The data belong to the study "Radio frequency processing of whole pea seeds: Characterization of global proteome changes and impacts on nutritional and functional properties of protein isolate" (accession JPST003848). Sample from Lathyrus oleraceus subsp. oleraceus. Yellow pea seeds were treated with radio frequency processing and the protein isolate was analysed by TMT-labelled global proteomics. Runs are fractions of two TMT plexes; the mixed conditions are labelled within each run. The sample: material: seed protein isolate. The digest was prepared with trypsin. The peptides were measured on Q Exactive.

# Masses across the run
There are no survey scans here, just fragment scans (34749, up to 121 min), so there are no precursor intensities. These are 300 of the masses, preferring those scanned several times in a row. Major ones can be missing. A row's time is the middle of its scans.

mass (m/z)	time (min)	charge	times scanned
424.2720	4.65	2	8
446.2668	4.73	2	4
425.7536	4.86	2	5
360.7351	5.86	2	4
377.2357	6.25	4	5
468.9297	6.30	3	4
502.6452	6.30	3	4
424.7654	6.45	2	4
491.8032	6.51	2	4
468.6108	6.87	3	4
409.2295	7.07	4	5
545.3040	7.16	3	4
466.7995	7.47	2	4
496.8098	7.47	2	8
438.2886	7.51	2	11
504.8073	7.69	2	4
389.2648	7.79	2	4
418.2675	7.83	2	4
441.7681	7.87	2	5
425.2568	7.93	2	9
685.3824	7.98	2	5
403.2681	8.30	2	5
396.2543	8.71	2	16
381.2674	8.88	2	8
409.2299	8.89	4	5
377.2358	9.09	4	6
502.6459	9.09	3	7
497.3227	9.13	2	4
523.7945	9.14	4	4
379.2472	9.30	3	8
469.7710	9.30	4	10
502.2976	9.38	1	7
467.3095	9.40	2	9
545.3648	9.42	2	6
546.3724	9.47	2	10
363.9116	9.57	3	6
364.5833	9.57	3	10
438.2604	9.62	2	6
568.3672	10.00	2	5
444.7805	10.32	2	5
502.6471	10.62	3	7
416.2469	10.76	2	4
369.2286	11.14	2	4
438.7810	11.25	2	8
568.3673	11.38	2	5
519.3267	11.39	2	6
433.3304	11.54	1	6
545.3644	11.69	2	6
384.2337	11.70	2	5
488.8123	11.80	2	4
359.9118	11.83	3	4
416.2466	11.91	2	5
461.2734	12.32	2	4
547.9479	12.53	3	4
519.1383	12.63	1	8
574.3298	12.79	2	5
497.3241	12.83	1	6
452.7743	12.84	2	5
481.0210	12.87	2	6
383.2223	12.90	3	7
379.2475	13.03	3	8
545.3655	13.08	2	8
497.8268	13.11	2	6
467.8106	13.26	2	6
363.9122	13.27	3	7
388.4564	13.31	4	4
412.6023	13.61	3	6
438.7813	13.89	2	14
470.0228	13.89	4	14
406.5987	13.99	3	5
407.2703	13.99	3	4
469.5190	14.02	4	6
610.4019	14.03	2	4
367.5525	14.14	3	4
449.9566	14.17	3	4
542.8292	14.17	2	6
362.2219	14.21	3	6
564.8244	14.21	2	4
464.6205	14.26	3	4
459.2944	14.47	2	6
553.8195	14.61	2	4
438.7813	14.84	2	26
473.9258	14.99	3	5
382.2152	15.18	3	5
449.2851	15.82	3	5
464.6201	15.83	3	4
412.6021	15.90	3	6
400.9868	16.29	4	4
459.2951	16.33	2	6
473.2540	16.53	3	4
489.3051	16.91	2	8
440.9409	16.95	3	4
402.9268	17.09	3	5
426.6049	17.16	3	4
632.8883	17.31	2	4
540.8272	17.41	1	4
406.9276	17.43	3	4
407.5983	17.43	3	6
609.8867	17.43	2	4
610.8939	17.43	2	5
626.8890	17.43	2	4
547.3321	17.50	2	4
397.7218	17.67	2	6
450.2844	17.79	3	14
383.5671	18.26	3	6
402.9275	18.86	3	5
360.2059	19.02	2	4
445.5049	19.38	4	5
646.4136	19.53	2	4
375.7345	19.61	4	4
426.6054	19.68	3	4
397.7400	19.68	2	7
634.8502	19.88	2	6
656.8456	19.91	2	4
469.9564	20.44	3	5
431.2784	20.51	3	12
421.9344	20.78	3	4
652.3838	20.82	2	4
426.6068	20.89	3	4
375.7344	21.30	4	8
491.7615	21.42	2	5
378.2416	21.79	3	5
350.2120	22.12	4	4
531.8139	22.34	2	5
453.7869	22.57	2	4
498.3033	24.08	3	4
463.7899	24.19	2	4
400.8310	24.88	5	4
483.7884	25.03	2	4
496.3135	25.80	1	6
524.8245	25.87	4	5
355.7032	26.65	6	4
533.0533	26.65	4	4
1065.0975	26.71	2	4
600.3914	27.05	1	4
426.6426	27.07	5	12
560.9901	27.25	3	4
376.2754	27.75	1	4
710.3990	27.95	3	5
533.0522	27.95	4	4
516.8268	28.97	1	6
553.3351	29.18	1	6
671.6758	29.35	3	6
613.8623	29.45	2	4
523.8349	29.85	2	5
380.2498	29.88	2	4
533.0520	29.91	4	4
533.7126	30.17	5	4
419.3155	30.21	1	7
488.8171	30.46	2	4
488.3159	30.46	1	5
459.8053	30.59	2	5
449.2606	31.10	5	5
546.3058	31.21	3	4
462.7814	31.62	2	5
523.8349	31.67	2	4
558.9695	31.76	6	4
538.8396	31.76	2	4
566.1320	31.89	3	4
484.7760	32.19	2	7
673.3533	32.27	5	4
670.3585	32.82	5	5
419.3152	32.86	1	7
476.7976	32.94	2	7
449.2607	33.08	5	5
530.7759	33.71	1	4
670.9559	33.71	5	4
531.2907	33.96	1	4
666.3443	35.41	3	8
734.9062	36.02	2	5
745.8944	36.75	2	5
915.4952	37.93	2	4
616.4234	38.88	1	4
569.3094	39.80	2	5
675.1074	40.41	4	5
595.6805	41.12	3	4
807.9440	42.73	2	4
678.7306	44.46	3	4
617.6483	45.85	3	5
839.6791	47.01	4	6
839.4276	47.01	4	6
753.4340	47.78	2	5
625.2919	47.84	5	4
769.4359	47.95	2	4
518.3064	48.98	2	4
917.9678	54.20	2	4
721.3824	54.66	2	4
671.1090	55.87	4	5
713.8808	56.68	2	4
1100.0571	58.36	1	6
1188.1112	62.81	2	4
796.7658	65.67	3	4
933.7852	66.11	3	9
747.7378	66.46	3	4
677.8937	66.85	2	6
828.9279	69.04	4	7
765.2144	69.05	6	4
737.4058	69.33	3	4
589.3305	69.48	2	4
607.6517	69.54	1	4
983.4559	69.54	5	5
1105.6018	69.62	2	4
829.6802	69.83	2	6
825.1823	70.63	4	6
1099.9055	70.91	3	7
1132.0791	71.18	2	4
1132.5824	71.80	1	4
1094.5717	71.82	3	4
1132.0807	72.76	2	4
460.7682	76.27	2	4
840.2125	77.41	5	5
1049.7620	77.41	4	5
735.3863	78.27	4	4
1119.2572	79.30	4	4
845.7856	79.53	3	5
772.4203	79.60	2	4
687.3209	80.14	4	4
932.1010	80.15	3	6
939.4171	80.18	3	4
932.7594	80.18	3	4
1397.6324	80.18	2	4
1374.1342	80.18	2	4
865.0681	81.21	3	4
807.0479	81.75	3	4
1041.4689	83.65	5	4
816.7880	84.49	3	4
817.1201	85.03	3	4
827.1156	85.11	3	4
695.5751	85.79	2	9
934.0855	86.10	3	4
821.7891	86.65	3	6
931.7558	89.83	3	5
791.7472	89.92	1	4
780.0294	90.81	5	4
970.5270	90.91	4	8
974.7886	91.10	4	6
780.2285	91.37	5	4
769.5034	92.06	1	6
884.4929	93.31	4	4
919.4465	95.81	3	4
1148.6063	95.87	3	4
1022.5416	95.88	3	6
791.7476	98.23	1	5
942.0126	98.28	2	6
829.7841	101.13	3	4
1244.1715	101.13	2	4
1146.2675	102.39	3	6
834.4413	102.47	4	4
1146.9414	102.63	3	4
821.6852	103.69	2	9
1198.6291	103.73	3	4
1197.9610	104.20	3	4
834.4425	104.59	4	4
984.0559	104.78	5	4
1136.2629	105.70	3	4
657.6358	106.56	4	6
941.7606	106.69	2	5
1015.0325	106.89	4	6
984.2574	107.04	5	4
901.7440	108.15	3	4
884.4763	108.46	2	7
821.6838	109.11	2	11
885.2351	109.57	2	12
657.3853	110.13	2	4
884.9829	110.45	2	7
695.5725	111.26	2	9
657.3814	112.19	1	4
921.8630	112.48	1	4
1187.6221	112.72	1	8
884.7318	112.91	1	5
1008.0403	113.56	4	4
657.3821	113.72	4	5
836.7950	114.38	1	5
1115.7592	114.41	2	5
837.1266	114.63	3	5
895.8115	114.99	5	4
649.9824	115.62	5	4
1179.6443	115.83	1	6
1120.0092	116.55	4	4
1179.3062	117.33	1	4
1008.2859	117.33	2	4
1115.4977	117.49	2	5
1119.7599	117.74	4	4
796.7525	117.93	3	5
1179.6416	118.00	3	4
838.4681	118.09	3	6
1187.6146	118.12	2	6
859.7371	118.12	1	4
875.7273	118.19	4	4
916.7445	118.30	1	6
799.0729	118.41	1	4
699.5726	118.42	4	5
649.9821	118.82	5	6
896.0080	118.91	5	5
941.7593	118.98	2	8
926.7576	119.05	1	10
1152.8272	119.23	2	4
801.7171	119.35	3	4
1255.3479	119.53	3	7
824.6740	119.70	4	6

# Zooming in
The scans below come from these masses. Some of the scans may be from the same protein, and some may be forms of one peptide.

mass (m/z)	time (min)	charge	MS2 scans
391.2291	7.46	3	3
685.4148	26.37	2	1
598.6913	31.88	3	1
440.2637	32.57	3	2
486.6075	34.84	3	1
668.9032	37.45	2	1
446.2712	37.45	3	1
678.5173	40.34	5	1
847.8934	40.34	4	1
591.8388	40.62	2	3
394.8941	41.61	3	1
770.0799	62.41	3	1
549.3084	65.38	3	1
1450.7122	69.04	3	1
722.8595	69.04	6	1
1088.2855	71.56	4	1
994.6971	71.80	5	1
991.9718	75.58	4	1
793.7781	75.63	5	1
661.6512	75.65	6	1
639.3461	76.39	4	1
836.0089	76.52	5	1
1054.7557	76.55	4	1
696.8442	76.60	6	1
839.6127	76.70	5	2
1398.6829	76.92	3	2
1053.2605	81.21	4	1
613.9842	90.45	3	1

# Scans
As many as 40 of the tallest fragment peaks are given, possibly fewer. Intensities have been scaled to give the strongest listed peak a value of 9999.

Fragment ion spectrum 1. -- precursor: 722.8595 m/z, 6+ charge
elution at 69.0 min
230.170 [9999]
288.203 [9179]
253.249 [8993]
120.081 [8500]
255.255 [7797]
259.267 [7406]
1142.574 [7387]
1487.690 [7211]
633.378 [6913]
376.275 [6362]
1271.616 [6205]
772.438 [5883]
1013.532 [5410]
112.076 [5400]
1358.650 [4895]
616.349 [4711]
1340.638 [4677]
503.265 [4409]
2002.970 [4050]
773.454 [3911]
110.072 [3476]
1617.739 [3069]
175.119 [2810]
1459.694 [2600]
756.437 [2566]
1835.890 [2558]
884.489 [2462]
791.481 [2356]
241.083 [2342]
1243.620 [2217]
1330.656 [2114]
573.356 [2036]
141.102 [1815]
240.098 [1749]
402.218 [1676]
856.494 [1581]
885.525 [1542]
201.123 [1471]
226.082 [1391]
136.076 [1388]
Best hit: [+229.1629]-RGGQQQEEESEEQNEGNS[-18.0106]VLSGFNVEFLAHSLNTK[+229.1629] (prob. 0.05) / [+229.1629]-RGGQQQEEESEEQNEGNSVLS[-18.0106]GFNVEFLAHSLNTK[+229.1629] (prob. 0.05) / [+229.1629]-RGGQQQEEESEE[-18.0106]QNEGNSVLSGFNVEFLAHSLNTK[+229.1629] (prob. 0.05) / [+229.1629]-RGGQQQEEESEEQNE[-18.0106]GNSVLSGFNVEFLAHSLNTK[+229.1629] (prob. 0.05)
Source protein: Cupin type-1 domain-containing protein (KIW84_063801, A0A9D4W9W0), if the peptide is right
Fragment matches, assuming the first: H immonium 110.072, F immonium 120.081, tag ion 230.170, y1+ 376.275, y3-H2O+ 573.356, b5+ 756.437, y5+ 791.481, a6+ 856.494, b6+ 884.489, b7+ 1013.532, b8+ 1142.574, a9+ 1243.620, b9+ 1271.616, a10+ 1330.656, b10-H2O+ 1340.638, b10+ 1358.650, a11+ 1459.694, b11+ 1487.690

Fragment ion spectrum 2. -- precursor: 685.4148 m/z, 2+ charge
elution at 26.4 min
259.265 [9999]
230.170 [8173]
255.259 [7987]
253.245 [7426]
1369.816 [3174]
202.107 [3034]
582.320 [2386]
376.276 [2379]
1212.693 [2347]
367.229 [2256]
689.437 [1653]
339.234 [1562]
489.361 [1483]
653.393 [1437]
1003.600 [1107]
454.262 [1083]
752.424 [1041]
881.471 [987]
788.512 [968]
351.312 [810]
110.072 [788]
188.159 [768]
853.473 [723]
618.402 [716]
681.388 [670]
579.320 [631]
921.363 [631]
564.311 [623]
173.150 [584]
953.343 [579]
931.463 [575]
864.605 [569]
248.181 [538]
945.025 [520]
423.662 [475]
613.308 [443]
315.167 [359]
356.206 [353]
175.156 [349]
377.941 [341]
Best hit: [+229.1629]-HSQVAQ[+0.9840]IK[+229.1629] (prob. 0.99)
Source protein: Cupin type-1 domain-containing protein (KIW84_063801, A0A9D4W9W0)
Fragment matches: H immonium 110.072, tag ion 230.170, internal SQV 315.167, a1+ 339.234, b1+ 367.229, y1+ 376.276, b2+ 454.262, y2+ 489.361, b3-H2O+ 564.311, b3+ 582.320, y3+ 618.402, a4+ 653.393, b4+ 681.388, y4+ 689.437, b5+ 752.424, y5+ 788.512, a6+ 853.473, b6+ 881.471, y7+ 1003.600, precursor+ 1369.816

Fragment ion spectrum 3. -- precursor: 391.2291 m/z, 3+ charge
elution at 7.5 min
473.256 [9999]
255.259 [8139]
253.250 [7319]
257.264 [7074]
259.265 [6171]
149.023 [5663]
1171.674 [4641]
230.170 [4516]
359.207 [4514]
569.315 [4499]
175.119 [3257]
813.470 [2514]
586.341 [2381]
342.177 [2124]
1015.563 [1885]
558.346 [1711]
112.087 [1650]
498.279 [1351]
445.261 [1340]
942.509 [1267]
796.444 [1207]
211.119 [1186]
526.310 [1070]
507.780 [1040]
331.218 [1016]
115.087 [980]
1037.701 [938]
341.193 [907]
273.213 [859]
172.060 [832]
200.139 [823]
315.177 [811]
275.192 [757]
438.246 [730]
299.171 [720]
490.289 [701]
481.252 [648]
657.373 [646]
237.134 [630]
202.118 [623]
Best hit: [+229.1629]-ENIARPSR (prob. 0.99)
Source protein: Cupin type-1 domain-containing protein (KIW84_063801, A0A9D4W9W0)
Fragment matches: R-NH3 immonium 112.087, y1+ 175.119, tag ion 230.170, internal NIA 299.171, a1+ 331.218, y3-H2O+ 341.193, y3-NH3+ 342.177, b1+ 359.207, a2+ 445.261, b2+ 473.256, b7-H2O++ 490.289, y4-NH3+ 498.279, a3+ 558.346, b3-NH3+ 569.315, b3+ 586.341, b4+ 657.373, b5-NH3+ 796.444, b5+ 813.470, precursor+ 1171.674

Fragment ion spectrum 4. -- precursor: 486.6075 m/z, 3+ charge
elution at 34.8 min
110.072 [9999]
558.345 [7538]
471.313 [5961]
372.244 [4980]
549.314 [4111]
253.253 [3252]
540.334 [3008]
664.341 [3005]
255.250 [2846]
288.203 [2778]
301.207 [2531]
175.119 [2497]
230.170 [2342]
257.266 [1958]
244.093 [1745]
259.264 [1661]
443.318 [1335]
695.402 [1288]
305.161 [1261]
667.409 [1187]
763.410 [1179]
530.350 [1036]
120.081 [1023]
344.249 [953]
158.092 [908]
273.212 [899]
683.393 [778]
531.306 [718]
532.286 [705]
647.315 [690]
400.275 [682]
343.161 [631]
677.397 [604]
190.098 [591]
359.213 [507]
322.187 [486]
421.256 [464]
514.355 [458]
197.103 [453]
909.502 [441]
Best hit: [+229.1629]-AAVSHVN[+0.9840]QVFR (prob. 0.99)
Source protein: Cupin type-1 domain-containing protein (KIW84_063801, A0A9D4W9W0)
Fragment matches: H immonium 110.072, F immonium 120.081, y1-NH3+ 158.092, y1+ 175.119, tag ion 230.170, internal N[+0.9840]Q 244.093, a1+ 273.212, b1+ 301.207, y2-NH3+ 305.161, y2+ 322.187, internal VN[+0.9840]Q 343.161, a2+ 344.249, b2+ 372.244, y3+ 421.256, a3+ 443.318, b3+ 471.313, a4+ 530.350, y4-H2O+ 531.306, y4-NH3+ 532.286, b4-H2O+ 540.334, y4+ 549.314, b4+ 558.345, y5-NH3+ 647.315, y5+ 664.341, a5+ 667.409, b5-H2O+ 677.397, b5+ 695.402, y6+ 763.410, b7+ 909.502

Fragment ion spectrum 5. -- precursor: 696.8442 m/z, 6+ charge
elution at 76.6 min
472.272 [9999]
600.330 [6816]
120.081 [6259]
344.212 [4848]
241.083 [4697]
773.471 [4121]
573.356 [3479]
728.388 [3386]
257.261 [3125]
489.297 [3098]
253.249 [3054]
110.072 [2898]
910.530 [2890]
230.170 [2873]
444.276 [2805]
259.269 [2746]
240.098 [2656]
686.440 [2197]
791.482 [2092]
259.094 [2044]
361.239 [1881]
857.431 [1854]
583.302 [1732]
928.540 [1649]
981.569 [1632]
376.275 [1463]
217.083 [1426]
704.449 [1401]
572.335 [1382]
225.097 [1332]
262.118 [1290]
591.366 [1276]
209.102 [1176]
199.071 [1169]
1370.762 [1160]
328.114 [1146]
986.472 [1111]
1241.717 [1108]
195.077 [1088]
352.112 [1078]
Best hit: no peptide assigned

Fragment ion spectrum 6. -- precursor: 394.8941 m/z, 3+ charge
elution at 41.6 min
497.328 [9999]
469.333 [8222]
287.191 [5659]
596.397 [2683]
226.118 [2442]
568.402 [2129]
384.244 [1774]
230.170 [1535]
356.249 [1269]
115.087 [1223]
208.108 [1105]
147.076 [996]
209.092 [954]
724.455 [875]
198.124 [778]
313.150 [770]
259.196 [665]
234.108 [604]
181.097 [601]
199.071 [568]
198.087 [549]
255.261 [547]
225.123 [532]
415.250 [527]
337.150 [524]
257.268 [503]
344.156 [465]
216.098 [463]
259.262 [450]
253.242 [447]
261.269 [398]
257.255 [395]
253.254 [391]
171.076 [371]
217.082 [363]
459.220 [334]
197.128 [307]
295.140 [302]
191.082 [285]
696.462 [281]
Best hit: [+229.1629]-GPLVQPQSQ (prob. 0.99)
Source protein: Cupin type-1 domain-containing protein (KIW84_063801, A0A9D4W9W0)
Fragment matches: y1+ 147.076, internal QP-CO 198.124, y2-H2O+ 216.098, y2-NH3+ 217.082, internal QP 226.118, tag ion 230.170, y2+ 234.108, a1+ 259.196, b1+ 287.191, internal PQS-H2O 295.140, internal PQS 313.150, y3-H2O+ 344.156, a2+ 356.249, b2+ 384.244, y4+ 459.220, a3+ 469.333, b3+ 497.328, a4+ 568.402, b4+ 596.397, a5+ 696.462, b5+ 724.455

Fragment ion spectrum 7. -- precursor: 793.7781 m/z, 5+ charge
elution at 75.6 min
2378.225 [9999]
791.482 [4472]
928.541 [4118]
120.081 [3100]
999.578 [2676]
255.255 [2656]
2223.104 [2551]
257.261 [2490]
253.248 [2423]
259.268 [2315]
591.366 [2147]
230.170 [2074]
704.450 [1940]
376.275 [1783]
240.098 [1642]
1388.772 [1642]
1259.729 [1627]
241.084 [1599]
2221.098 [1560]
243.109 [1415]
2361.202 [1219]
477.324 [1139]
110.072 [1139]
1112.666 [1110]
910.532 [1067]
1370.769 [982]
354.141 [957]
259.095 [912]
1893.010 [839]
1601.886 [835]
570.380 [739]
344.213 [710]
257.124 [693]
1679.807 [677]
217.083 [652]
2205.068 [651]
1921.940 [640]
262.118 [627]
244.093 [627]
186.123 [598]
Best hit: GGQQQEEESEEQNEGNSVLSGFNVEFLAHSLNTK[+229.1629] (prob. 0.90)
Source protein: Cupin type-1 domain-containing protein (KIW84_063801, A0A9D4W9W0)
Fragment matches: H immonium 110.072, F immonium 120.081, internal ES 217.083, tag ion 230.170, internal EE-H2O 241.084, b3+ 243.109, internal NE 244.093, internal QQ 257.124, internal EE 259.095, internal FN 262.118, y4-NH3++ 344.213, b4-NH3+ 354.141, y1+ 376.275, y2+ 477.324, y3+ 591.366, y4+ 704.450, y5+ 791.482, y6-H2O+ 910.532, y6+ 928.541, y7+ 999.578, y8+ 1112.666, y9+ 1259.729, y10-H2O+ 1370.769, y10+ 1388.772, y12+ 1601.886, y15+ 1893.010

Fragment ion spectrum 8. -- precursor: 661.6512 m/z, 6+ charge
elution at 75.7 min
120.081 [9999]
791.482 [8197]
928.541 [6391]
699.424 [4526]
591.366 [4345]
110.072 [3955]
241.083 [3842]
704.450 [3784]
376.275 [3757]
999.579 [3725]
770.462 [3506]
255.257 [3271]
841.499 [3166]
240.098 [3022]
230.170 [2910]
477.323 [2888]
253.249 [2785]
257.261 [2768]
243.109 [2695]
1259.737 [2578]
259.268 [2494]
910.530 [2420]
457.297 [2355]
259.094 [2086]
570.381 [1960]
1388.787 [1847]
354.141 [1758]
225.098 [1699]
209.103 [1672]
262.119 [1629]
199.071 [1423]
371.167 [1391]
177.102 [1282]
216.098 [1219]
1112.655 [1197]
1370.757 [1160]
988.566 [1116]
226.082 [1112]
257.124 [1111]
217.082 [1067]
Same neutral mass as scan 7, at another charge and at about the same time. Shared peaks include that scan's y2+, y3+, y4+, y5+, y6+, y7+, y8+ and y9+.
Best hit: GGQQQEEESEEQNEGNSVLSGFNVEFLAHSLNTK[+229.1629] (prob. 0.90)
Source protein: Cupin type-1 domain-containing protein (KIW84_063801, A0A9D4W9W0)
Fragment matches: H immonium 110.072, F immonium 120.081, internal ES-H2O 199.071, internal AH 209.103, internal NT 216.098, internal ES 217.082, b3-H2O+ 225.098, b3-NH3+ 226.082, tag ion 230.170, internal EE-H2O 241.083, b3+ 243.109, internal QQ 257.124, internal EE 259.094, internal FN 262.119, b4-NH3+ 354.141, b4+ 371.167, y1+ 376.275, y2+ 477.323, y3+ 591.366, y4+ 704.450, y5+ 791.482, y6-H2O+ 910.530, y6+ 928.541, y7+ 999.579, y8+ 1112.655, y9+ 1259.737, y10-H2O+ 1370.757

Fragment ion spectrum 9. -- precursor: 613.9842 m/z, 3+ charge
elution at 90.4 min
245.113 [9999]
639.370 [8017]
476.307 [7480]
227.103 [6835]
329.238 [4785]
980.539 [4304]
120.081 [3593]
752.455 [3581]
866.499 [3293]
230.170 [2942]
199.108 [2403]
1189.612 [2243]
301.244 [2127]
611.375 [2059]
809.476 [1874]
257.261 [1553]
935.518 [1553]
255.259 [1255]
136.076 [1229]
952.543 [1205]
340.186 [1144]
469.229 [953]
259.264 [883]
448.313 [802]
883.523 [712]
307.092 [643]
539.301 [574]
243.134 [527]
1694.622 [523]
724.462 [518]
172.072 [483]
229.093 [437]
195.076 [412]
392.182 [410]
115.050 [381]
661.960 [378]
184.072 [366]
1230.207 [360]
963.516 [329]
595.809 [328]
Best hit: [+229.1629]-VFYLGGNPEIEFPE (prob. 0.99)
Source protein: Cupin type-1 domain-containing protein (KIW84_063801, A0A9D4W9W0)
Fragment matches: internal GG 115.050, F immonium 120.081, Y immonium 136.076, internal GN 172.072, y2-H2O+ 227.103, internal GGN 229.093, tag ion 230.170, internal EI 243.134, y2+ 245.113, a1+ 301.244, b1+ 329.238, internal PEI 340.186, y3+ 392.182, a2+ 448.313, internal PEIE 469.229, b2+ 476.307, a3+ 611.375, b3+ 639.370, a4+ 724.462, b4+ 752.455, b5+ 809.476, b6+ 866.499, a7+ 952.543, b7-NH3+ 963.516, b7+ 980.539, b9-NH3+ 1189.612

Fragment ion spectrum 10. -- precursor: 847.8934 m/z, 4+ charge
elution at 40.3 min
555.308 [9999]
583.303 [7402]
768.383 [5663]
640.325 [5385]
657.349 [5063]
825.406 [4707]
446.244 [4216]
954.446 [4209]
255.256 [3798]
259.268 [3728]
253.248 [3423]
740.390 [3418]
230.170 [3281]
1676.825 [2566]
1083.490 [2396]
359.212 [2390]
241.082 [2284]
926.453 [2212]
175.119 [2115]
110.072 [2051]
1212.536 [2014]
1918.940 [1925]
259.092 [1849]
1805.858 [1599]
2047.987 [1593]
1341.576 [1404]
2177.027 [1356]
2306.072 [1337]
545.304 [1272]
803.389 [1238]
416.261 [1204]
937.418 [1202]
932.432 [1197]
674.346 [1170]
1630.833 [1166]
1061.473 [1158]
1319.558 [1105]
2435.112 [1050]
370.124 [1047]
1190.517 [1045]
Best hit: [+229.1629]-ESHGQGEEEEELEK[+229.1629]EEEEEEEIQR (prob. 0.99)
Source protein: Cupin type-1 domain-containing protein (KIW84_063801, A0A9D4W9W0)
Fragment matches: H immonium 110.072, y1+ 175.119, tag ion 230.170, internal EE-H2O 241.082, internal EE 259.092, b1+ 359.212, y3+ 416.261, b2+ 446.244, y4+ 545.304, a3+ 555.308, b3+ 583.303, b4+ 640.325, y5+ 674.346, a5+ 740.390, b5+ 768.383, y6+ 803.389, b6+ 825.406, a7+ 926.453, y7+ 932.432, b7-NH3+ 937.418, b7+ 954.446, y8+ 1061.473, b8+ 1083.490, y9+ 1190.517, b9+ 1212.536, y10+ 1319.558, b10+ 1341.576, y11+ 1676.825, y12+ 1805.858, y13+ 1918.940, y14+ 2047.987, y15+ 2177.027, y16+ 2306.072, y17+ 2435.112

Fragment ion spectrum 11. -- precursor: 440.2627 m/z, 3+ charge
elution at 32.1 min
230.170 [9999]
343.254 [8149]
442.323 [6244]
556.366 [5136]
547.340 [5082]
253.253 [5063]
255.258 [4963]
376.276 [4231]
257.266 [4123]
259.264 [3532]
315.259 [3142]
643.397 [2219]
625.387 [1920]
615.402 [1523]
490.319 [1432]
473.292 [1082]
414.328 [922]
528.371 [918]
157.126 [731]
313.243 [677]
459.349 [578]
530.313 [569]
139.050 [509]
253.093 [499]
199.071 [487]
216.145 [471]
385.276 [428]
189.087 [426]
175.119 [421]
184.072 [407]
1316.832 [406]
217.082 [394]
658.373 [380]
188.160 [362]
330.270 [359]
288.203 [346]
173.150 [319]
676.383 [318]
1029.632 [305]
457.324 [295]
Best hit: [+229.1629]-IVNSEGNK[+229.1629] (prob. 0.99)
Source protein: Cupin type-1 domain-containing protein (KIW84_063801, A0A9D4W9W0)
Fragment matches: internal SE-CO 189.087, internal SE-H2O 199.071, internal SE 217.082, tag ion 230.170, a1+ 315.259, b1+ 343.254, y1+ 376.276, a2+ 414.328, b2+ 442.323, y2-NH3+ 473.292, y2+ 490.319, a3+ 528.371, y3-NH3+ 530.313, y3+ 547.340, b3+ 556.366, a4+ 615.402, b4-H2O+ 625.387, b4+ 643.397, y4-H2O+ 658.373, y4+ 676.383

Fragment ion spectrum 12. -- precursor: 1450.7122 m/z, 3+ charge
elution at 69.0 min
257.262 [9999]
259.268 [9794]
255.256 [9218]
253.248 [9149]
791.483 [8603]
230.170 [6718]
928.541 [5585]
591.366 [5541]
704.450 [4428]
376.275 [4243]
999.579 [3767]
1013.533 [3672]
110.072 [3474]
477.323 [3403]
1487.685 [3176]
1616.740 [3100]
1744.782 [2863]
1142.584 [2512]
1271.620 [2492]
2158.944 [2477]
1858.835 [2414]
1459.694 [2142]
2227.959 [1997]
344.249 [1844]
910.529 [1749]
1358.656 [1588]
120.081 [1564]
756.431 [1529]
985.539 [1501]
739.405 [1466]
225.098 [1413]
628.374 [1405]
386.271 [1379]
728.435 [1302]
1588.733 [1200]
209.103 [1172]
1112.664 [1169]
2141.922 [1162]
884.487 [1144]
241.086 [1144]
Compared with scan 8, this peptide measures about 385.25 Da heavier. Shared peaks include that scan's y1+, y2+, y3+, y4+, y5+, y6+, y7+ and y8+. Moved by the same mass: scan 8's b3+ to 628.374 (b4+ here), b4+ to 756.431 (b5+ here).
Best hit: [+229.1629]-RGGQQQEEESEEQNEGNSVLSGFNVEFLAHSLNTK[+229.1629] (prob. 0.99)
Source protein: Cupin type-1 domain-containing protein (KIW84_063801, A0A9D4W9W0)
Fragment matches: H immonium 110.072, F immonium 120.081, internal AH 209.103, internal HS 225.098, tag ion 230.170, y1+ 376.275, b1+ 386.271, y2+ 477.323, y3+ 591.366, b4+ 628.374, y4+ 704.450, a5+ 728.435, b5-NH3+ 739.405, b5+ 756.431, y5+ 791.483, b6+ 884.487, y6-H2O+ 910.529, y6+ 928.541, a7+ 985.539, y7+ 999.579, b7+ 1013.533, y8+ 1112.664, b8+ 1142.584, b9+ 1271.620, b10+ 1358.656, a11+ 1459.694, b11+ 1487.685, a12+ 1588.733, b12+ 1616.740, b13+ 1744.782, b14+ 1858.835, b17-NH3+ 2141.922, b17+ 2158.944, b18-H2O+ 2227.959

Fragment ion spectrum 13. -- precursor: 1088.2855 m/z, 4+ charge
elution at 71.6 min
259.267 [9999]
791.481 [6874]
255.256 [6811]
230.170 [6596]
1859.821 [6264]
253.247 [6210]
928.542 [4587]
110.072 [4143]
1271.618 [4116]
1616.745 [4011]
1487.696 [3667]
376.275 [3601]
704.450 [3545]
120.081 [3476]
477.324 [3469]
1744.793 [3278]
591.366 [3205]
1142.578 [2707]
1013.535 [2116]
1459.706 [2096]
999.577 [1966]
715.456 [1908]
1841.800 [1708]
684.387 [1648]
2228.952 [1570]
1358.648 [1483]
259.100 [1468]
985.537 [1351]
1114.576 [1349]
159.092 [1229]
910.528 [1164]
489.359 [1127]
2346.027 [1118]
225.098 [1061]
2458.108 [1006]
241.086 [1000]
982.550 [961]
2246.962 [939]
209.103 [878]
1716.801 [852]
The same neutral mass as scan 12, in a different charge state, but 3 min later. Recurring here: scan 12's b13+, y1+, y2+, y3+, y4+, y5+, y6+ and y7+.
Best hit: [+229.1629]-RGGQQQEEESEEQNEGNSVLSGFNVEFLAHSLNTK[+229.1629] (prob. 0.90)
Source protein: Cupin type-1 domain-containing protein (KIW84_063801, A0A9D4W9W0)
Fragment matches: H immonium 110.072, F immonium 120.081, internal AH 209.103, internal HS 225.098, tag ion 230.170, y1+ 376.275, y2+ 477.324, y3+ 591.366, y4+ 704.450, y5+ 791.481, y6-H2O+ 910.528, y6+ 928.542, y7-NH3+ 982.550, a7+ 985.537, y7+ 999.577, b7+ 1013.535, a8+ 1114.576, b8+ 1142.578, b9+ 1271.618, b10+ 1358.648, a11+ 1459.706, b11+ 1487.696, b12+ 1616.745, a13+ 1716.801, b13+ 1744.793, b14-NH3+ 1841.800, b18-NH3+ 2228.952, b20+ 2458.108

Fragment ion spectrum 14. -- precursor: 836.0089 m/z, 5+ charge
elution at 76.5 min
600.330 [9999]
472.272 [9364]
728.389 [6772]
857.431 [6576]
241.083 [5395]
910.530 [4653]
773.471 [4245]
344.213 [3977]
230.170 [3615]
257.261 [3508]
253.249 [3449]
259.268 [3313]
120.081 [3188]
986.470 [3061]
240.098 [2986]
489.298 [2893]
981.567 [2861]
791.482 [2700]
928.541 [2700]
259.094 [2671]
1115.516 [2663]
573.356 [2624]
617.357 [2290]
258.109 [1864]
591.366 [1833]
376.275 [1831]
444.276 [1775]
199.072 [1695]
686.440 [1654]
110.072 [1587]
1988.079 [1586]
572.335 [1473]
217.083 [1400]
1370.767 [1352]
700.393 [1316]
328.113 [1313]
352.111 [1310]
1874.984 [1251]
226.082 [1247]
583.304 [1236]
Best hit: [+229.1629]-GGQQQEEESEEQNEGNSVLSGFNVEFLAHSLNT[-18.0106]K[+229.1629] (prob. 0.35)
Source protein: Cupin type-1 domain-containing protein (KIW84_063801, A0A9D4W9W0), if the peptide is right
Fragment matches: H immonium 110.072, F immonium 120.081, internal ES-H2O 199.072, internal ES 217.083, tag ion 230.170, internal QE-H2O 240.098, internal EE-H2O 241.083, internal QE 258.109, internal EE 259.094, b2+ 344.213, y1+ 376.275, a3+ 444.276, b3+ 472.272, a4+ 572.335, y3+ 573.356, b4-NH3+ 583.304, b4+ 600.330, y4+ 686.440, a5+ 700.393, b5+ 728.389, y5+ 773.471, b6+ 857.431, y6+ 910.530, y7+ 981.567, b7+ 986.470, b8+ 1115.516, y10+ 1370.767, y15+ 1874.984, y16+ 1988.079

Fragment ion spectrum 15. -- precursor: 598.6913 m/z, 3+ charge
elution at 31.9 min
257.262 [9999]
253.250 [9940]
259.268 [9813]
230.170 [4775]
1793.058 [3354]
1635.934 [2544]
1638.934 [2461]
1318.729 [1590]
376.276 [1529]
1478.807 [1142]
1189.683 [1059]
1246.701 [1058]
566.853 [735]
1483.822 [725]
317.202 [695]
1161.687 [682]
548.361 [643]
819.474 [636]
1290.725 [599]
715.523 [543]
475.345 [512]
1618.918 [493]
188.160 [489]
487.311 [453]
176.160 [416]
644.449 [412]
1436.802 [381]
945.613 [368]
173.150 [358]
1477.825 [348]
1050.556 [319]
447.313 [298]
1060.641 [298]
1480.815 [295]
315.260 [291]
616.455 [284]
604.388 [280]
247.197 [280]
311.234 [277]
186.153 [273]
Best hit: [+229.1629]-GK[+229.1629]VTESEEVK[+229.1629] isolated at M+1 (prob. 0.85)
Source protein: Low-temperature-induced 65 kDa protein (KIW84_012911, A0A9D5BIT4)
Fragment matches: tag ion 230.170, y1+ 376.276, y2+ 475.345, b5++ 487.311, y3+ 604.388, a2+ 616.455, b2+ 644.449, a3+ 715.523, y7+ 1050.556, b6+ 1060.641, a7+ 1161.687, b7+ 1189.683, a8+ 1290.725, b8+ 1318.729, precursor+ 1793.058

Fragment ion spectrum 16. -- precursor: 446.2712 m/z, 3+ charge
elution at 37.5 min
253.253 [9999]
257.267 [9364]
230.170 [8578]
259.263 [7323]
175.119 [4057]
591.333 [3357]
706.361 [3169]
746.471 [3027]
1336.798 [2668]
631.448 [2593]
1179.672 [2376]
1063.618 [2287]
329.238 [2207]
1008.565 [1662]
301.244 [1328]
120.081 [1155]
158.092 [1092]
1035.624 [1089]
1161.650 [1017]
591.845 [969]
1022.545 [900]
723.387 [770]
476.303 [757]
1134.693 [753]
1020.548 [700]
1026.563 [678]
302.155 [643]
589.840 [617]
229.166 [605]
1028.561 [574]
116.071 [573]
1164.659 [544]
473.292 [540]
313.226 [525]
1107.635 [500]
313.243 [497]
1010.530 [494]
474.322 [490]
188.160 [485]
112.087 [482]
Best hit: [+229.1629]-VFDDK[+229.1629]VR (prob. 0.99)
Source protein: Cupin type-1 domain-containing protein (KIW84_063801, A0A9D4W9W0)
Fragment matches: R-NH3 immonium 112.087, F immonium 120.081, y1-NH3+ 158.092, y1+ 175.119, tag ion 230.170, a1+ 301.244, b1+ 329.238, b2+ 476.303, b3+ 591.333, y3+ 631.448, b4+ 706.361, y4+ 746.471, y6+ 1008.565, a5+ 1035.624, b5+ 1063.618, precursor+ 1336.798

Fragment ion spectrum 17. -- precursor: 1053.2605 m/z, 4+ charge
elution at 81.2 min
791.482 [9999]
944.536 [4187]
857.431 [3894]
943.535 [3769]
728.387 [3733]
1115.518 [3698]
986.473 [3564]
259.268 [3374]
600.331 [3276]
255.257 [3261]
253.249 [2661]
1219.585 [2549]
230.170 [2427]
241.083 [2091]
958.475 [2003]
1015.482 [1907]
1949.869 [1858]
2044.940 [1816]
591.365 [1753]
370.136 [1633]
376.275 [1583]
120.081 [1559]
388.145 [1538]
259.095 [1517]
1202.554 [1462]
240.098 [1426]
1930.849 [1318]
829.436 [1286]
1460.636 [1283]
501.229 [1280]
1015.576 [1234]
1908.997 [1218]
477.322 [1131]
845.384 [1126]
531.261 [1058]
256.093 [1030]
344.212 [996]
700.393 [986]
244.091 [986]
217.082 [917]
Best hit: [+229.1629]-GGQQQEEESEEQNEGNSVLSGFNVEFLAH[+15.9949]SLNTK[+229.1629] (prob. 0.40)
Source protein: Cupin type-1 domain-containing protein (KIW84_063801, A0A9D4W9W0), if the peptide is right
Fragment matches: F immonium 120.081, internal ES 217.082, tag ion 230.170, internal NE 244.091, b2+ 344.212, y1+ 376.275, internal EGNS 388.145, y2+ 477.322, y3+ 591.365, b4+ 600.331, a5+ 700.393, b5+ 728.387, y5+ 791.482, a6+ 829.436, b6+ 857.431, y6+ 944.536, a7+ 958.475, b7+ 986.473, y7+ 1015.576, b8+ 1115.518, b9+ 1202.554, b11+ 1460.636, y15+ 1908.997

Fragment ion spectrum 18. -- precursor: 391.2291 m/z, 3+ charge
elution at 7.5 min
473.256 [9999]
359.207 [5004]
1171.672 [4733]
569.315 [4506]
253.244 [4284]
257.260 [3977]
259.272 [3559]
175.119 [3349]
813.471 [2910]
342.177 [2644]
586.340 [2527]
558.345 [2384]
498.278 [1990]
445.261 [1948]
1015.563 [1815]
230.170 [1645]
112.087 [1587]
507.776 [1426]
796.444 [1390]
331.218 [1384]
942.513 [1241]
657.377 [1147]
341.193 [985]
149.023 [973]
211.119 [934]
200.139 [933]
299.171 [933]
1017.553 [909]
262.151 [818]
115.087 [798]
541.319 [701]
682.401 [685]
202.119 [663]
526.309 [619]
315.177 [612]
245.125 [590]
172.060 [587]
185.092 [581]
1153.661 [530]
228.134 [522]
Same precursor as scan 3 and at about the same time. Shared peaks include scan 3's b2+, b3+, b4+, b5+ and y1+.
Best hit: [+229.1629]-ENIARPSR (prob. 0.99)
Source protein: Cupin type-1 domain-containing protein (KIW84_063801, A0A9D4W9W0)
Fragment matches: R-NH3 immonium 112.087, y1+ 175.119, internal PS 185.092, internal NI-CO 200.139, internal NI 228.134, tag ion 230.170, y2-NH3+ 245.125, y2+ 262.151, internal NIA 299.171, a1+ 331.218, y3-H2O+ 341.193, y3-NH3+ 342.177, a2+ 445.261, b2+ 473.256, y4-NH3+ 498.278, a3+ 558.345, b3-NH3+ 569.315, b3+ 586.340, b4+ 657.377, y6-NH3+ 682.401, b5-NH3+ 796.444, b5+ 813.471, precursor+ 1171.672

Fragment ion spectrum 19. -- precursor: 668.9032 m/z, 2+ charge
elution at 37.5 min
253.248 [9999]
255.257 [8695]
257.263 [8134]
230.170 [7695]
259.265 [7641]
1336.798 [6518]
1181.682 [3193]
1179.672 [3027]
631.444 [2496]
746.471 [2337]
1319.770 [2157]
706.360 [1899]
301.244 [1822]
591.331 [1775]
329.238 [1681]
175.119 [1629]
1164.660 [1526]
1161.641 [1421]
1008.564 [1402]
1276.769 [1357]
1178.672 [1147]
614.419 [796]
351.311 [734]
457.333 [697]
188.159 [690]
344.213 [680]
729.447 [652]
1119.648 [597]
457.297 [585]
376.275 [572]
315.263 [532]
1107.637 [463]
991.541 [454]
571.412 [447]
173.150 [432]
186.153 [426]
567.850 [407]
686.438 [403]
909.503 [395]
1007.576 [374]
Same neutral mass as scan 16, in a different charge state and at about the same time. Recurring here: that scan's b1+, b3+, b4+, y1+, y3+, y4+ and y6+.
Best hit: [+229.1629]-VFDDK[+229.1629]VR (prob. 0.98)
Source protein: Cupin type-1 domain-containing protein (KIW84_063801, A0A9D4W9W0)
Fragment matches: y1+ 175.119, tag ion 230.170, a1+ 301.244, b1+ 329.238, b3+ 591.331, y3-NH3+ 614.419, y3+ 631.444, b4+ 706.360, y4-NH3+ 729.447, y4+ 746.471, y6-NH3+ 991.541, y6+ 1008.564, precursor+ 1336.798

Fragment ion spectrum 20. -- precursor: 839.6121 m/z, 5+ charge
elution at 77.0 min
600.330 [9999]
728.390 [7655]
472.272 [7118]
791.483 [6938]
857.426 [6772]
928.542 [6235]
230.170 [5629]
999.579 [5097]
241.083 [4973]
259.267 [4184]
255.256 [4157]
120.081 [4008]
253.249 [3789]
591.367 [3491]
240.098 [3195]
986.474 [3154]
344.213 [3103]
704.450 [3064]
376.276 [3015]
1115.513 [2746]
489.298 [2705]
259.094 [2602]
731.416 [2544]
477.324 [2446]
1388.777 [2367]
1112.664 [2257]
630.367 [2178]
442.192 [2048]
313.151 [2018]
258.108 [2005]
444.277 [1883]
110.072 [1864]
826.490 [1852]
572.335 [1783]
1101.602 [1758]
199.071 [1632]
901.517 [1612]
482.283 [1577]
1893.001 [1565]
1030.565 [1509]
Compared with scan 8, this peptide measures about 229.16 Da heavier. Shared peaks include scan 8's y1+, y2+, y3+, y4+, y5+, y6+, y7+ and y8+. Shifted by that mass: scan 8's b3+ to 472.272, b4+ to 600.330.
Best hit: [+229.1629]-GGQQQEEESEEQNEGNSVLSGFNVEFLAHSLNTK[+229.1629] (prob. 0.99)
Source protein: Cupin type-1 domain-containing protein (KIW84_063801, A0A9D4W9W0)
Fragment matches: H immonium 110.072, F immonium 120.081, tag ion 230.170, internal QE-H2O 240.098, internal EE-H2O 241.083, internal QE 258.108, internal EE 259.094, b2+ 344.213, y1+ 376.276, a3+ 444.277, b3+ 472.272, y2+ 477.324, a4+ 572.335, y3+ 591.367, b4+ 600.330, y9++ 630.367, y4+ 704.450, b5+ 728.390, y5+ 791.483, b6+ 857.426, y6+ 928.542, b7+ 986.474, y7+ 999.579, y8+ 1112.664, b8+ 1115.513, y10+ 1388.777, y15+ 1893.001

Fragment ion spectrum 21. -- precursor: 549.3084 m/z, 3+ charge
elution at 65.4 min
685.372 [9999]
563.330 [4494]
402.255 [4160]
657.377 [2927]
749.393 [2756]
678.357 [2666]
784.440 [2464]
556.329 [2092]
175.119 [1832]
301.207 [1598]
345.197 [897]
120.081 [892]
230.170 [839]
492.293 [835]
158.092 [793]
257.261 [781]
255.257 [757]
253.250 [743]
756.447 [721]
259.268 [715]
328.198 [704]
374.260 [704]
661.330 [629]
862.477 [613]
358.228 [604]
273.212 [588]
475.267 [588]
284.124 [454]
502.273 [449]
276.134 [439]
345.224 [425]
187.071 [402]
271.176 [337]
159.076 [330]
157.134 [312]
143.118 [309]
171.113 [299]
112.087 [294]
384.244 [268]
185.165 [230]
Best hit: [+229.1629]-ATPGEVLAN[+0.9840]AFGLR (prob. 0.99)
Source protein: Cupin type-1 domain-containing protein (KIW84_063801, A0A9D4W9W0)
Fragment matches: R-NH3 immonium 112.087, F immonium 120.081, internal GL-CO 143.118, y1-NH3+ 158.092, internal GE-CO 159.076, internal GL 171.113, y1+ 175.119, internal GE 187.071, tag ion 230.170, y2-NH3+ 271.176, a1+ 273.212, internal AFG 276.134, internal PGE 284.124, b1+ 301.207, y3-NH3+ 328.198, y3+ 345.224, a2+ 374.260, b2-H2O+ 384.244, b2+ 402.255, y4-NH3+ 475.267, y4+ 492.293, b4+ 556.329, y5+ 563.330, a5+ 657.377, y6-NH3+ 661.330, y6+ 678.357, b5+ 685.372, y7+ 749.393, a6+ 756.447, b6+ 784.440, y8+ 862.477

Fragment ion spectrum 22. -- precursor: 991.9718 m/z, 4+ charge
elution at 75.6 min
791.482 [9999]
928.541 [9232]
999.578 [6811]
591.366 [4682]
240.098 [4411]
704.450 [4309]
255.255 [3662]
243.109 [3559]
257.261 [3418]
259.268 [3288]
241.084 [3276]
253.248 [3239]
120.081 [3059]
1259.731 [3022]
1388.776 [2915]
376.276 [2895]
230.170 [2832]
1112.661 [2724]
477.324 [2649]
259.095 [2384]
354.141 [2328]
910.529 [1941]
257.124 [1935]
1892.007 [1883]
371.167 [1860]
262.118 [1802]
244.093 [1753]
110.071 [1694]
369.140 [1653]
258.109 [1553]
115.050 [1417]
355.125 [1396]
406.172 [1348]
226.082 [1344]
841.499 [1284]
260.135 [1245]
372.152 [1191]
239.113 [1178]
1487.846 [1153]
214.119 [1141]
Same neutral mass as scan 7, in a different charge state and at about the same time. Recurring here: scan 7's y3+, y4+, y5+, y6+, y7+, y8+, y9+ and y10+.
Best hit: GGQQQEEESEEQNEGNSVLSGFNVEFLAHSLNTK[+229.1629] (prob. 0.90)
Source protein: Cupin type-1 domain-containing protein (KIW84_063801, A0A9D4W9W0)
Fragment matches: H immonium 110.071, b2+ 115.050, F immonium 120.081, internal NV 214.119, b3-NH3+ 226.082, tag ion 230.170, internal QE-H2O 240.098, b3+ 243.109, internal NE 244.093, internal QQ 257.124, internal QE 258.109, internal FN 262.118, b4-NH3+ 354.141, b4+ 371.167, internal EQN 372.152, y1+ 376.276, internal SGFN 406.172, y2+ 477.324, y3+ 591.366, y4+ 704.450, y5+ 791.482, y6-H2O+ 910.529, y6+ 928.541, y7+ 999.578, y8+ 1112.661, y9+ 1259.731, y10+ 1388.776, y11+ 1487.846

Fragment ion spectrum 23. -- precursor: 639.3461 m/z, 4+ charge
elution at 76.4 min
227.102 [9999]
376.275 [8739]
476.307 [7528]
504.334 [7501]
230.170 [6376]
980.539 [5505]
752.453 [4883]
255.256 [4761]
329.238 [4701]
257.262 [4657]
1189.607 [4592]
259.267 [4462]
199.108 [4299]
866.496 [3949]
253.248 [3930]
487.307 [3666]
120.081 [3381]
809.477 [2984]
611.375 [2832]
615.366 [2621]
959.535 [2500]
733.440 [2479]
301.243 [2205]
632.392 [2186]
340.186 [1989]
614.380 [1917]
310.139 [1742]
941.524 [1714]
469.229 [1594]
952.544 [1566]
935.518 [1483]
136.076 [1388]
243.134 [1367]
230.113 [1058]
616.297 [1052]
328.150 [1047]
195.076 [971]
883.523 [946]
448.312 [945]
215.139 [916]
Compared with scan 9, this peptide measures about 714.42 Da heavier. Shared peaks include that scan's b1+, b2+, b4+, b5+, b6+ and b7+. Shifted by that mass: that scan's y2+ to 959.535 (y6+ here).
Best hit: [+229.1629]-VFYLGGNPEIEFPETQQK[+229.1629] (prob. 0.99)
Source protein: Cupin type-1 domain-containing protein (KIW84_063801, A0A9D4W9W0)
Fragment matches: F immonium 120.081, Y immonium 136.076, internal PE-CO 199.108, internal EI-CO 215.139, internal PE 227.102, internal TQ 230.113, tag ion 230.170, internal EI 243.134, a1+ 301.243, internal PET-H2O 310.139, internal PET 328.150, b1+ 329.238, internal PEI 340.186, y1+ 376.275, a2+ 448.312, internal PEIE 469.229, b2+ 476.307, y2-NH3+ 487.307, y2+ 504.334, a3+ 611.375, y3-H2O+ 614.380, y3-NH3+ 615.366, internal PEIEF 616.297, y3+ 632.392, y4+ 733.440, b4+ 752.453, b5+ 809.477, b6+ 866.496, y6-H2O+ 941.524, a7+ 952.544, y6+ 959.535, b7+ 980.539, b9-NH3+ 1189.607

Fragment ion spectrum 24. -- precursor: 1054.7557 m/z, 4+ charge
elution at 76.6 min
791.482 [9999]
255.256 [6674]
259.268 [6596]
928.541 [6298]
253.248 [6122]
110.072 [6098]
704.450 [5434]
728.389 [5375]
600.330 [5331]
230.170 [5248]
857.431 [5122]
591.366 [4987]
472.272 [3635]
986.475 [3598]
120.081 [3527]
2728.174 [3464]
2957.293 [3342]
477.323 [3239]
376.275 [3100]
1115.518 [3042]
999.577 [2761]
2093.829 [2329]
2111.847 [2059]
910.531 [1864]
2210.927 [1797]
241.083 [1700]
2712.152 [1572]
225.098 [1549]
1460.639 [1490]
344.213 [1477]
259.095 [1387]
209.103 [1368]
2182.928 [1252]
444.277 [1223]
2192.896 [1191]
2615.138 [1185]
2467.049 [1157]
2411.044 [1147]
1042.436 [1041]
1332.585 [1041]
Compared with scan 20, this peptide measures about 21.97 Da heavier. Shared peaks include scan 20's b8+, y1+, y2+, y3+, y4+, y5+, y6+ and y7+.
Best hit: [+229.1629]-GGQQQEEESEEQNEGNSVLSGFNVEFLAHSLNTK[+229.1629], carrying a sodium ion in place of a proton (+21.982 Da) at an undetermined site (prob. 0.90)
Source protein: Cupin type-1 domain-containing protein (KIW84_063801, A0A9D4W9W0)
Fragment matches: H immonium 110.072, F immonium 120.081, internal AH 209.103, internal HS 225.098, tag ion 230.170, internal EE-H2O 241.083, internal EE 259.095, b2+ 344.213, y1+ 376.275, a3+ 444.277, b3+ 472.272, y2+ 477.323, y3+ 591.366, b4+ 600.330, y4+ 704.450, b5+ 728.389, y5+ 791.482, b6+ 857.431, y6-H2O+ 910.531, y6+ 928.541, b7+ 986.475, y7+ 999.577, b8+ 1115.518, b11+ 1460.639, b17-H2O+ 2093.829, b17+ 2111.847, a18+ 2182.928, b18-H2O+ 2192.896, b18+ 2210.927, b20+ 2411.044, b22+ 2615.138, b23-NH3+ 2712.152, b25+ 2957.293

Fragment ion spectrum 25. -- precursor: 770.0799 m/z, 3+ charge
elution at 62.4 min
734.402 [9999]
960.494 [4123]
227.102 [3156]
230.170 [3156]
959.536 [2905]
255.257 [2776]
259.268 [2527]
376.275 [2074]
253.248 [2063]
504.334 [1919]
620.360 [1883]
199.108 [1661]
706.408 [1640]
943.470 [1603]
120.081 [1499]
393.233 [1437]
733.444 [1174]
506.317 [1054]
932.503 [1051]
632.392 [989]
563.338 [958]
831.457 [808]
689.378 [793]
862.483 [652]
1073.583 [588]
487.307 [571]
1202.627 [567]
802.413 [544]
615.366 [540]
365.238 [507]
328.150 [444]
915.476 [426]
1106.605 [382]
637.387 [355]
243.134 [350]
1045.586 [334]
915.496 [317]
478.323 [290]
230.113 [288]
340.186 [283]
Against scan 23, the neutral mass is about 246.14 Da lighter. Shared peaks include scan 23's y1+, y2+, y3+, y4+ and y6+. Shifted by that mass: that scan's b4+ to 506.317 (b2+ here), b5+ to 563.338 (b3+ here), b6+ to 620.360 (b4+ here), b7+ to 734.402 (b5+ here).
Best hit: [+229.1629]-YLGGNPEIEFPETQQK[+229.1629] (prob. 0.99)
Source protein: Cupin type-1 domain-containing protein (KIW84_063801, A0A9D4W9W0)
Fragment matches: F immonium 120.081, internal PE-CO 199.108, internal PE 227.102, internal TQ 230.113, tag ion 230.170, internal EI 243.134, internal PET 328.150, internal PEI 340.186, a1+ 365.238, y1+ 376.275, b1+ 393.233, a2+ 478.323, y2-NH3+ 487.307, y2+ 504.334, b2+ 506.317, b3+ 563.338, y3-NH3+ 615.366, b4+ 620.360, y3+ 632.392, a5+ 706.408, y4+ 733.444, b5+ 734.402, b6+ 831.457, y5+ 862.483, a7+ 932.503, b7-NH3+ 943.470, y6+ 959.536, b7+ 960.494, a8+ 1045.586, b8+ 1073.583, y7+ 1106.605, b9+ 1202.627

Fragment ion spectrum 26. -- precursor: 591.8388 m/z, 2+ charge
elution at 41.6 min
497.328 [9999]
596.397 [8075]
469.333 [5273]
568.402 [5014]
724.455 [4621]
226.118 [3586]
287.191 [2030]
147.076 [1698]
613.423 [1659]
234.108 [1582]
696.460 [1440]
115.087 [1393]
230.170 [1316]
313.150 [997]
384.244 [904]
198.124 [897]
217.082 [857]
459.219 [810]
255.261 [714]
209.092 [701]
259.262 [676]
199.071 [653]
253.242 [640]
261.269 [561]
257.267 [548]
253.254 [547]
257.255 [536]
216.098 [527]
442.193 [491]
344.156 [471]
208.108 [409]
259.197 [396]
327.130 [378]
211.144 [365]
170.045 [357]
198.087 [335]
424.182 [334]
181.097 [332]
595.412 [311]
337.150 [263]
Same neutral mass as scan 6, in a different charge state and at about the same time. Shared peaks include scan 6's b1+, b2+, b3+, b4+, b5+, y1+, y2+ and y4+.
Best hit: [+229.1629]-GPLVQPQSQ (prob. 0.99)
Source protein: Cupin type-1 domain-containing protein (KIW84_063801, A0A9D4W9W0)
Fragment matches: y1+ 147.076, internal QP-CO 198.124, internal PL 211.144, y2-H2O+ 216.098, y2-NH3+ 217.082, internal QP 226.118, tag ion 230.170, y2+ 234.108, a1+ 259.197, b1+ 287.191, internal PQS 313.150, y3-H2O+ 344.156, b2+ 384.244, y4-NH3+ 442.193, y4+ 459.219, a3+ 469.333, b3+ 497.328, a4+ 568.402, b4+ 596.397, a5+ 696.460, b5+ 724.455

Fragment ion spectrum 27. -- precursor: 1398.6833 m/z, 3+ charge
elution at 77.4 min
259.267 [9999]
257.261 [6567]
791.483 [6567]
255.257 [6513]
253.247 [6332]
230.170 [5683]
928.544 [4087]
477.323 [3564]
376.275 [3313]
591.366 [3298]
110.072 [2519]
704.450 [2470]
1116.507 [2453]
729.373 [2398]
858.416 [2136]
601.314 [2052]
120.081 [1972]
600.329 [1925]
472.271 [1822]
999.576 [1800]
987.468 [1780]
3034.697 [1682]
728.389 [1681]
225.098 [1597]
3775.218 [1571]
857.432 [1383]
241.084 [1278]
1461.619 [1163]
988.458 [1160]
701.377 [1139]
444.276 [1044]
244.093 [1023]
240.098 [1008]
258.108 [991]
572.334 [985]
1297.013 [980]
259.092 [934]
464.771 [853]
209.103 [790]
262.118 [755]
The same neutral mass as scan 20, at another charge and at about the same time. Shared peaks include that scan's b6+, y1+, y2+, y3+, y4+, y5+, y6+ and y7+.
Best hit: [+229.1629]-GGQQQEEESEEQNEGNSVLSGFNVEFLAHSLNTK[+229.1629] (prob. 0.90)
Source protein: Cupin type-1 domain-containing protein (KIW84_063801, A0A9D4W9W0)
Fragment matches: H immonium 110.072, F immonium 120.081, tag ion 230.170, y1+ 376.275, a3+ 444.276, y6++ 464.771, b3+ 472.271, y2+ 477.323, a4+ 572.334, y3+ 591.366, b4+ 600.329, y4+ 704.450, b5+ 728.389, y5+ 791.483, b6+ 857.432, y6+ 928.544, y7+ 999.576

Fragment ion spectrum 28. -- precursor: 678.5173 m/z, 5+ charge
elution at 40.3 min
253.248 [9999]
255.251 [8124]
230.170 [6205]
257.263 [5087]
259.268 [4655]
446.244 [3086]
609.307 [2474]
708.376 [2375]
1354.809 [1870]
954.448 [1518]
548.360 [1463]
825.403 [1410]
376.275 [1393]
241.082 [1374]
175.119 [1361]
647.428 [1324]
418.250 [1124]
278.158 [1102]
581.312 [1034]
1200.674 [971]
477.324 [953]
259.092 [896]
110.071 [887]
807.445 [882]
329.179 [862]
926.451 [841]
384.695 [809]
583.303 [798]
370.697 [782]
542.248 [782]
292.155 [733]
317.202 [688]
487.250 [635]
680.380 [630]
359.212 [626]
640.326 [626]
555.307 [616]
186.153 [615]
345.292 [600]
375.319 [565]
The same neutral mass as scan 10, at another charge and at about the same time. Shared peaks include scan 10's b1+, b2+, b3+, b4+, b6+, b7+ and y1+.
Best hit: [+229.1629]-ESHGQGEEEEELEK[+229.1629]EEEEEEEIQR (prob. 0.90)
Source protein: Cupin type-1 domain-containing protein (KIW84_063801, A0A9D4W9W0)
Fragment matches: H immonium 110.071, y1+ 175.119, tag ion 230.170, b3++ 292.155, b1+ 359.212, b5++ 384.695, a2+ 418.250, b2+ 446.244, b8++ 542.248, a3+ 555.307, b3+ 583.303, b4+ 640.326, b6+ 825.403, a7+ 926.451, b7+ 954.448

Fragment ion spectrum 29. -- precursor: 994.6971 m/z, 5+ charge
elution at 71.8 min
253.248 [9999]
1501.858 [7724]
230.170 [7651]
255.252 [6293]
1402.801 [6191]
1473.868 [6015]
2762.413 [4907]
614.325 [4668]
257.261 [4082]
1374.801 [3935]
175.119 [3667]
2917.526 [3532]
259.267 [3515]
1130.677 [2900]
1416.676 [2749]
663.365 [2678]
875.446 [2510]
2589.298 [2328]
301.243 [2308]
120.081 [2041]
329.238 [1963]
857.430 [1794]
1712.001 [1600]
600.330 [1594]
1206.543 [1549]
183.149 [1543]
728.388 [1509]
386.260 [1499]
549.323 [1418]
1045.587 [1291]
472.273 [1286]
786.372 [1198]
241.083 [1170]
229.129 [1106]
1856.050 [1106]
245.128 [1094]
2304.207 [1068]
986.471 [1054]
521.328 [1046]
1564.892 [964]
Best hit: [+229.1629]-GGQQQEEESEEQNEGNSVLSGFNVEFLAHSLNTK[+229.1629]EDTAK[+229.1629] isolated at M+2 (prob. 0.50)
Source protein: Cupin type-1 domain-containing protein (KIW84_063801, A0A9D4W9W0), if the peptide is right
Fragment matches: F immonium 120.081, tag ion 230.170, b3+ 472.273, b4+ 600.330, b5+ 728.388, b6+ 857.430, b7+ 986.471, y10+ 1564.892

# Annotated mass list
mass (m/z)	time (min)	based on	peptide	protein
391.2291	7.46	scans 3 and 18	[+229.1629]-ENIARPSR	Cupin type-1 domain-containing protein (A0A9D4W9W0)
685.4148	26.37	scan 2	[+229.1629]-HSQVAQ[+0.9840]IK[+229.1629]	Cupin type-1 domain-containing protein (A0A9D4W9W0)
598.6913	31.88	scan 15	[+229.1629]-GK[+229.1629]VTESEEVK[+229.1629] isolated at M+1	Low-temperature-induced 65 kDa protein (A0A9D5BIT4)
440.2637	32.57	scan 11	[+229.1629]-IVNSEGNK[+229.1629]	Cupin type-1 domain-containing protein (A0A9D4W9W0)
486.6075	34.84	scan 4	[+229.1629]-AAVSHVN[+0.9840]QVFR	Cupin type-1 domain-containing protein (A0A9D4W9W0)
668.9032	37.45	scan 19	[+229.1629]-VFDDK[+229.1629]VR	Cupin type-1 domain-containing protein (A0A9D4W9W0)
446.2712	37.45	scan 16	[+229.1629]-VFDDK[+229.1629]VR	Cupin type-1 domain-containing protein (A0A9D4W9W0)
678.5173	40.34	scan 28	[+229.1629]-ESHGQGEEEEELEK[+229.1629]EEEEEEEIQR	Cupin type-1 domain-containing protein (A0A9D4W9W0)
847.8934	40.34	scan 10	[+229.1629]-ESHGQGEEEEELEK[+229.1629]EEEEEEEIQR	Cupin type-1 domain-containing protein (A0A9D4W9W0)
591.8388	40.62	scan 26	[+229.1629]-GPLVQPQSQ	Cupin type-1 domain-containing protein (A0A9D4W9W0)
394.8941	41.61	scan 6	[+229.1629]-GPLVQPQSQ	Cupin type-1 domain-containing protein (A0A9D4W9W0)
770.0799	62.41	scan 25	[+229.1629]-YLGGNPEIEFPETQQK[+229.1629]	Cupin type-1 domain-containing protein (A0A9D4W9W0)
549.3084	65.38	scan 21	[+229.1629]-ATPGEVLAN[+0.9840]AFGLR	Cupin type-1 domain-containing protein (A0A9D4W9W0)
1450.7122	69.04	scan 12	[+229.1629]-RGGQQQEEESEEQNEGNSVLSGFNVEFLAHSLNTK[+229.1629]	Cupin type-1 domain-containing protein (A0A9D4W9W0)
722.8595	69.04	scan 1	[+229.1629]-RGGQQQEEESEEQNEGNS[-18.0106]VLSGFNVEFLAHSLNTK[+229.1629] (only a guess)	Cupin type-1 domain-containing protein (A0A9D4W9W0), if the peptide is right
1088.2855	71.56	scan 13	[+229.1629]-RGGQQQEEESEEQNEGNSVLSGFNVEFLAHSLNTK[+229.1629]	Cupin type-1 domain-containing protein (A0A9D4W9W0)
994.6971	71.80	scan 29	[+229.1629]-GGQQQEEESEEQNEGNSVLSGFNVEFLAHSLNTK[+229.1629]EDTAK[+229.1629] isolated at M+2 (uncertain)	Cupin type-1 domain-containing protein (A0A9D4W9W0), if the peptide is right
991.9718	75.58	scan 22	GGQQQEEESEEQNEGNSVLSGFNVEFLAHSLNTK[+229.1629]	Cupin type-1 domain-containing protein (A0A9D4W9W0)
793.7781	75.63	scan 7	GGQQQEEESEEQNEGNSVLSGFNVEFLAHSLNTK[+229.1629]	Cupin type-1 domain-containing protein (A0A9D4W9W0)
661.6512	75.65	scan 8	GGQQQEEESEEQNEGNSVLSGFNVEFLAHSLNTK[+229.1629]	Cupin type-1 domain-containing protein (A0A9D4W9W0)
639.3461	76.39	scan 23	[+229.1629]-VFYLGGNPEIEFPETQQK[+229.1629]	Cupin type-1 domain-containing protein (A0A9D4W9W0)
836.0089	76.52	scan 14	[+229.1629]-GGQQQEEESEEQNEGNSVLSGFNVEFLAHSLNT[-18.0106]K[+229.1629] (only a guess)	Cupin type-1 domain-containing protein (A0A9D4W9W0), if the peptide is right
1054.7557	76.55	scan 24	[+229.1629]-GGQQQEEESEEQNEGNSVLSGFNVEFLAHSLNTK[+229.1629] + a sodium ion in place of a proton (+21.982 Da) (site open)	Cupin type-1 domain-containing protein (A0A9D4W9W0)
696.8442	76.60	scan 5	no label	-
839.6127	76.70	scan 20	[+229.1629]-GGQQQEEESEEQNEGNSVLSGFNVEFLAHSLNTK[+229.1629]	Cupin type-1 domain-containing protein (A0A9D4W9W0)
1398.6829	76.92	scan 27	[+229.1629]-GGQQQEEESEEQNEGNSVLSGFNVEFLAHSLNTK[+229.1629]	Cupin type-1 domain-containing protein (A0A9D4W9W0)
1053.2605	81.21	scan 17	[+229.1629]-GGQQQEEESEEQNEGNSVLSGFNVEFLAH[+15.9949]SLNTK[+229.1629] (only a guess)	Cupin type-1 domain-containing protein (A0A9D4W9W0), if the peptide is right
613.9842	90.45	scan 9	[+229.1629]-VFYLGGNPEIEFPE	Cupin type-1 domain-containing protein (A0A9D4W9W0)

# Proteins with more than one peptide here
- Scans 2, 3, 4, 6, 7, 8, 9, 10, 11, 12, 13, 16, 18, 19, 20, 21, 22, 23, 24, 25, 26, 27 and 28: 13 peptides of Cupin type-1 domain-containing protein (KIW84_063801, A0A9D4W9W0). These scans cover residues 181-198, 214-248, 358-381, 402-409, 472-486, 520-552 and 558-566 of its 566 residues. Scans 1, 14, 17 and 29 may belong here too.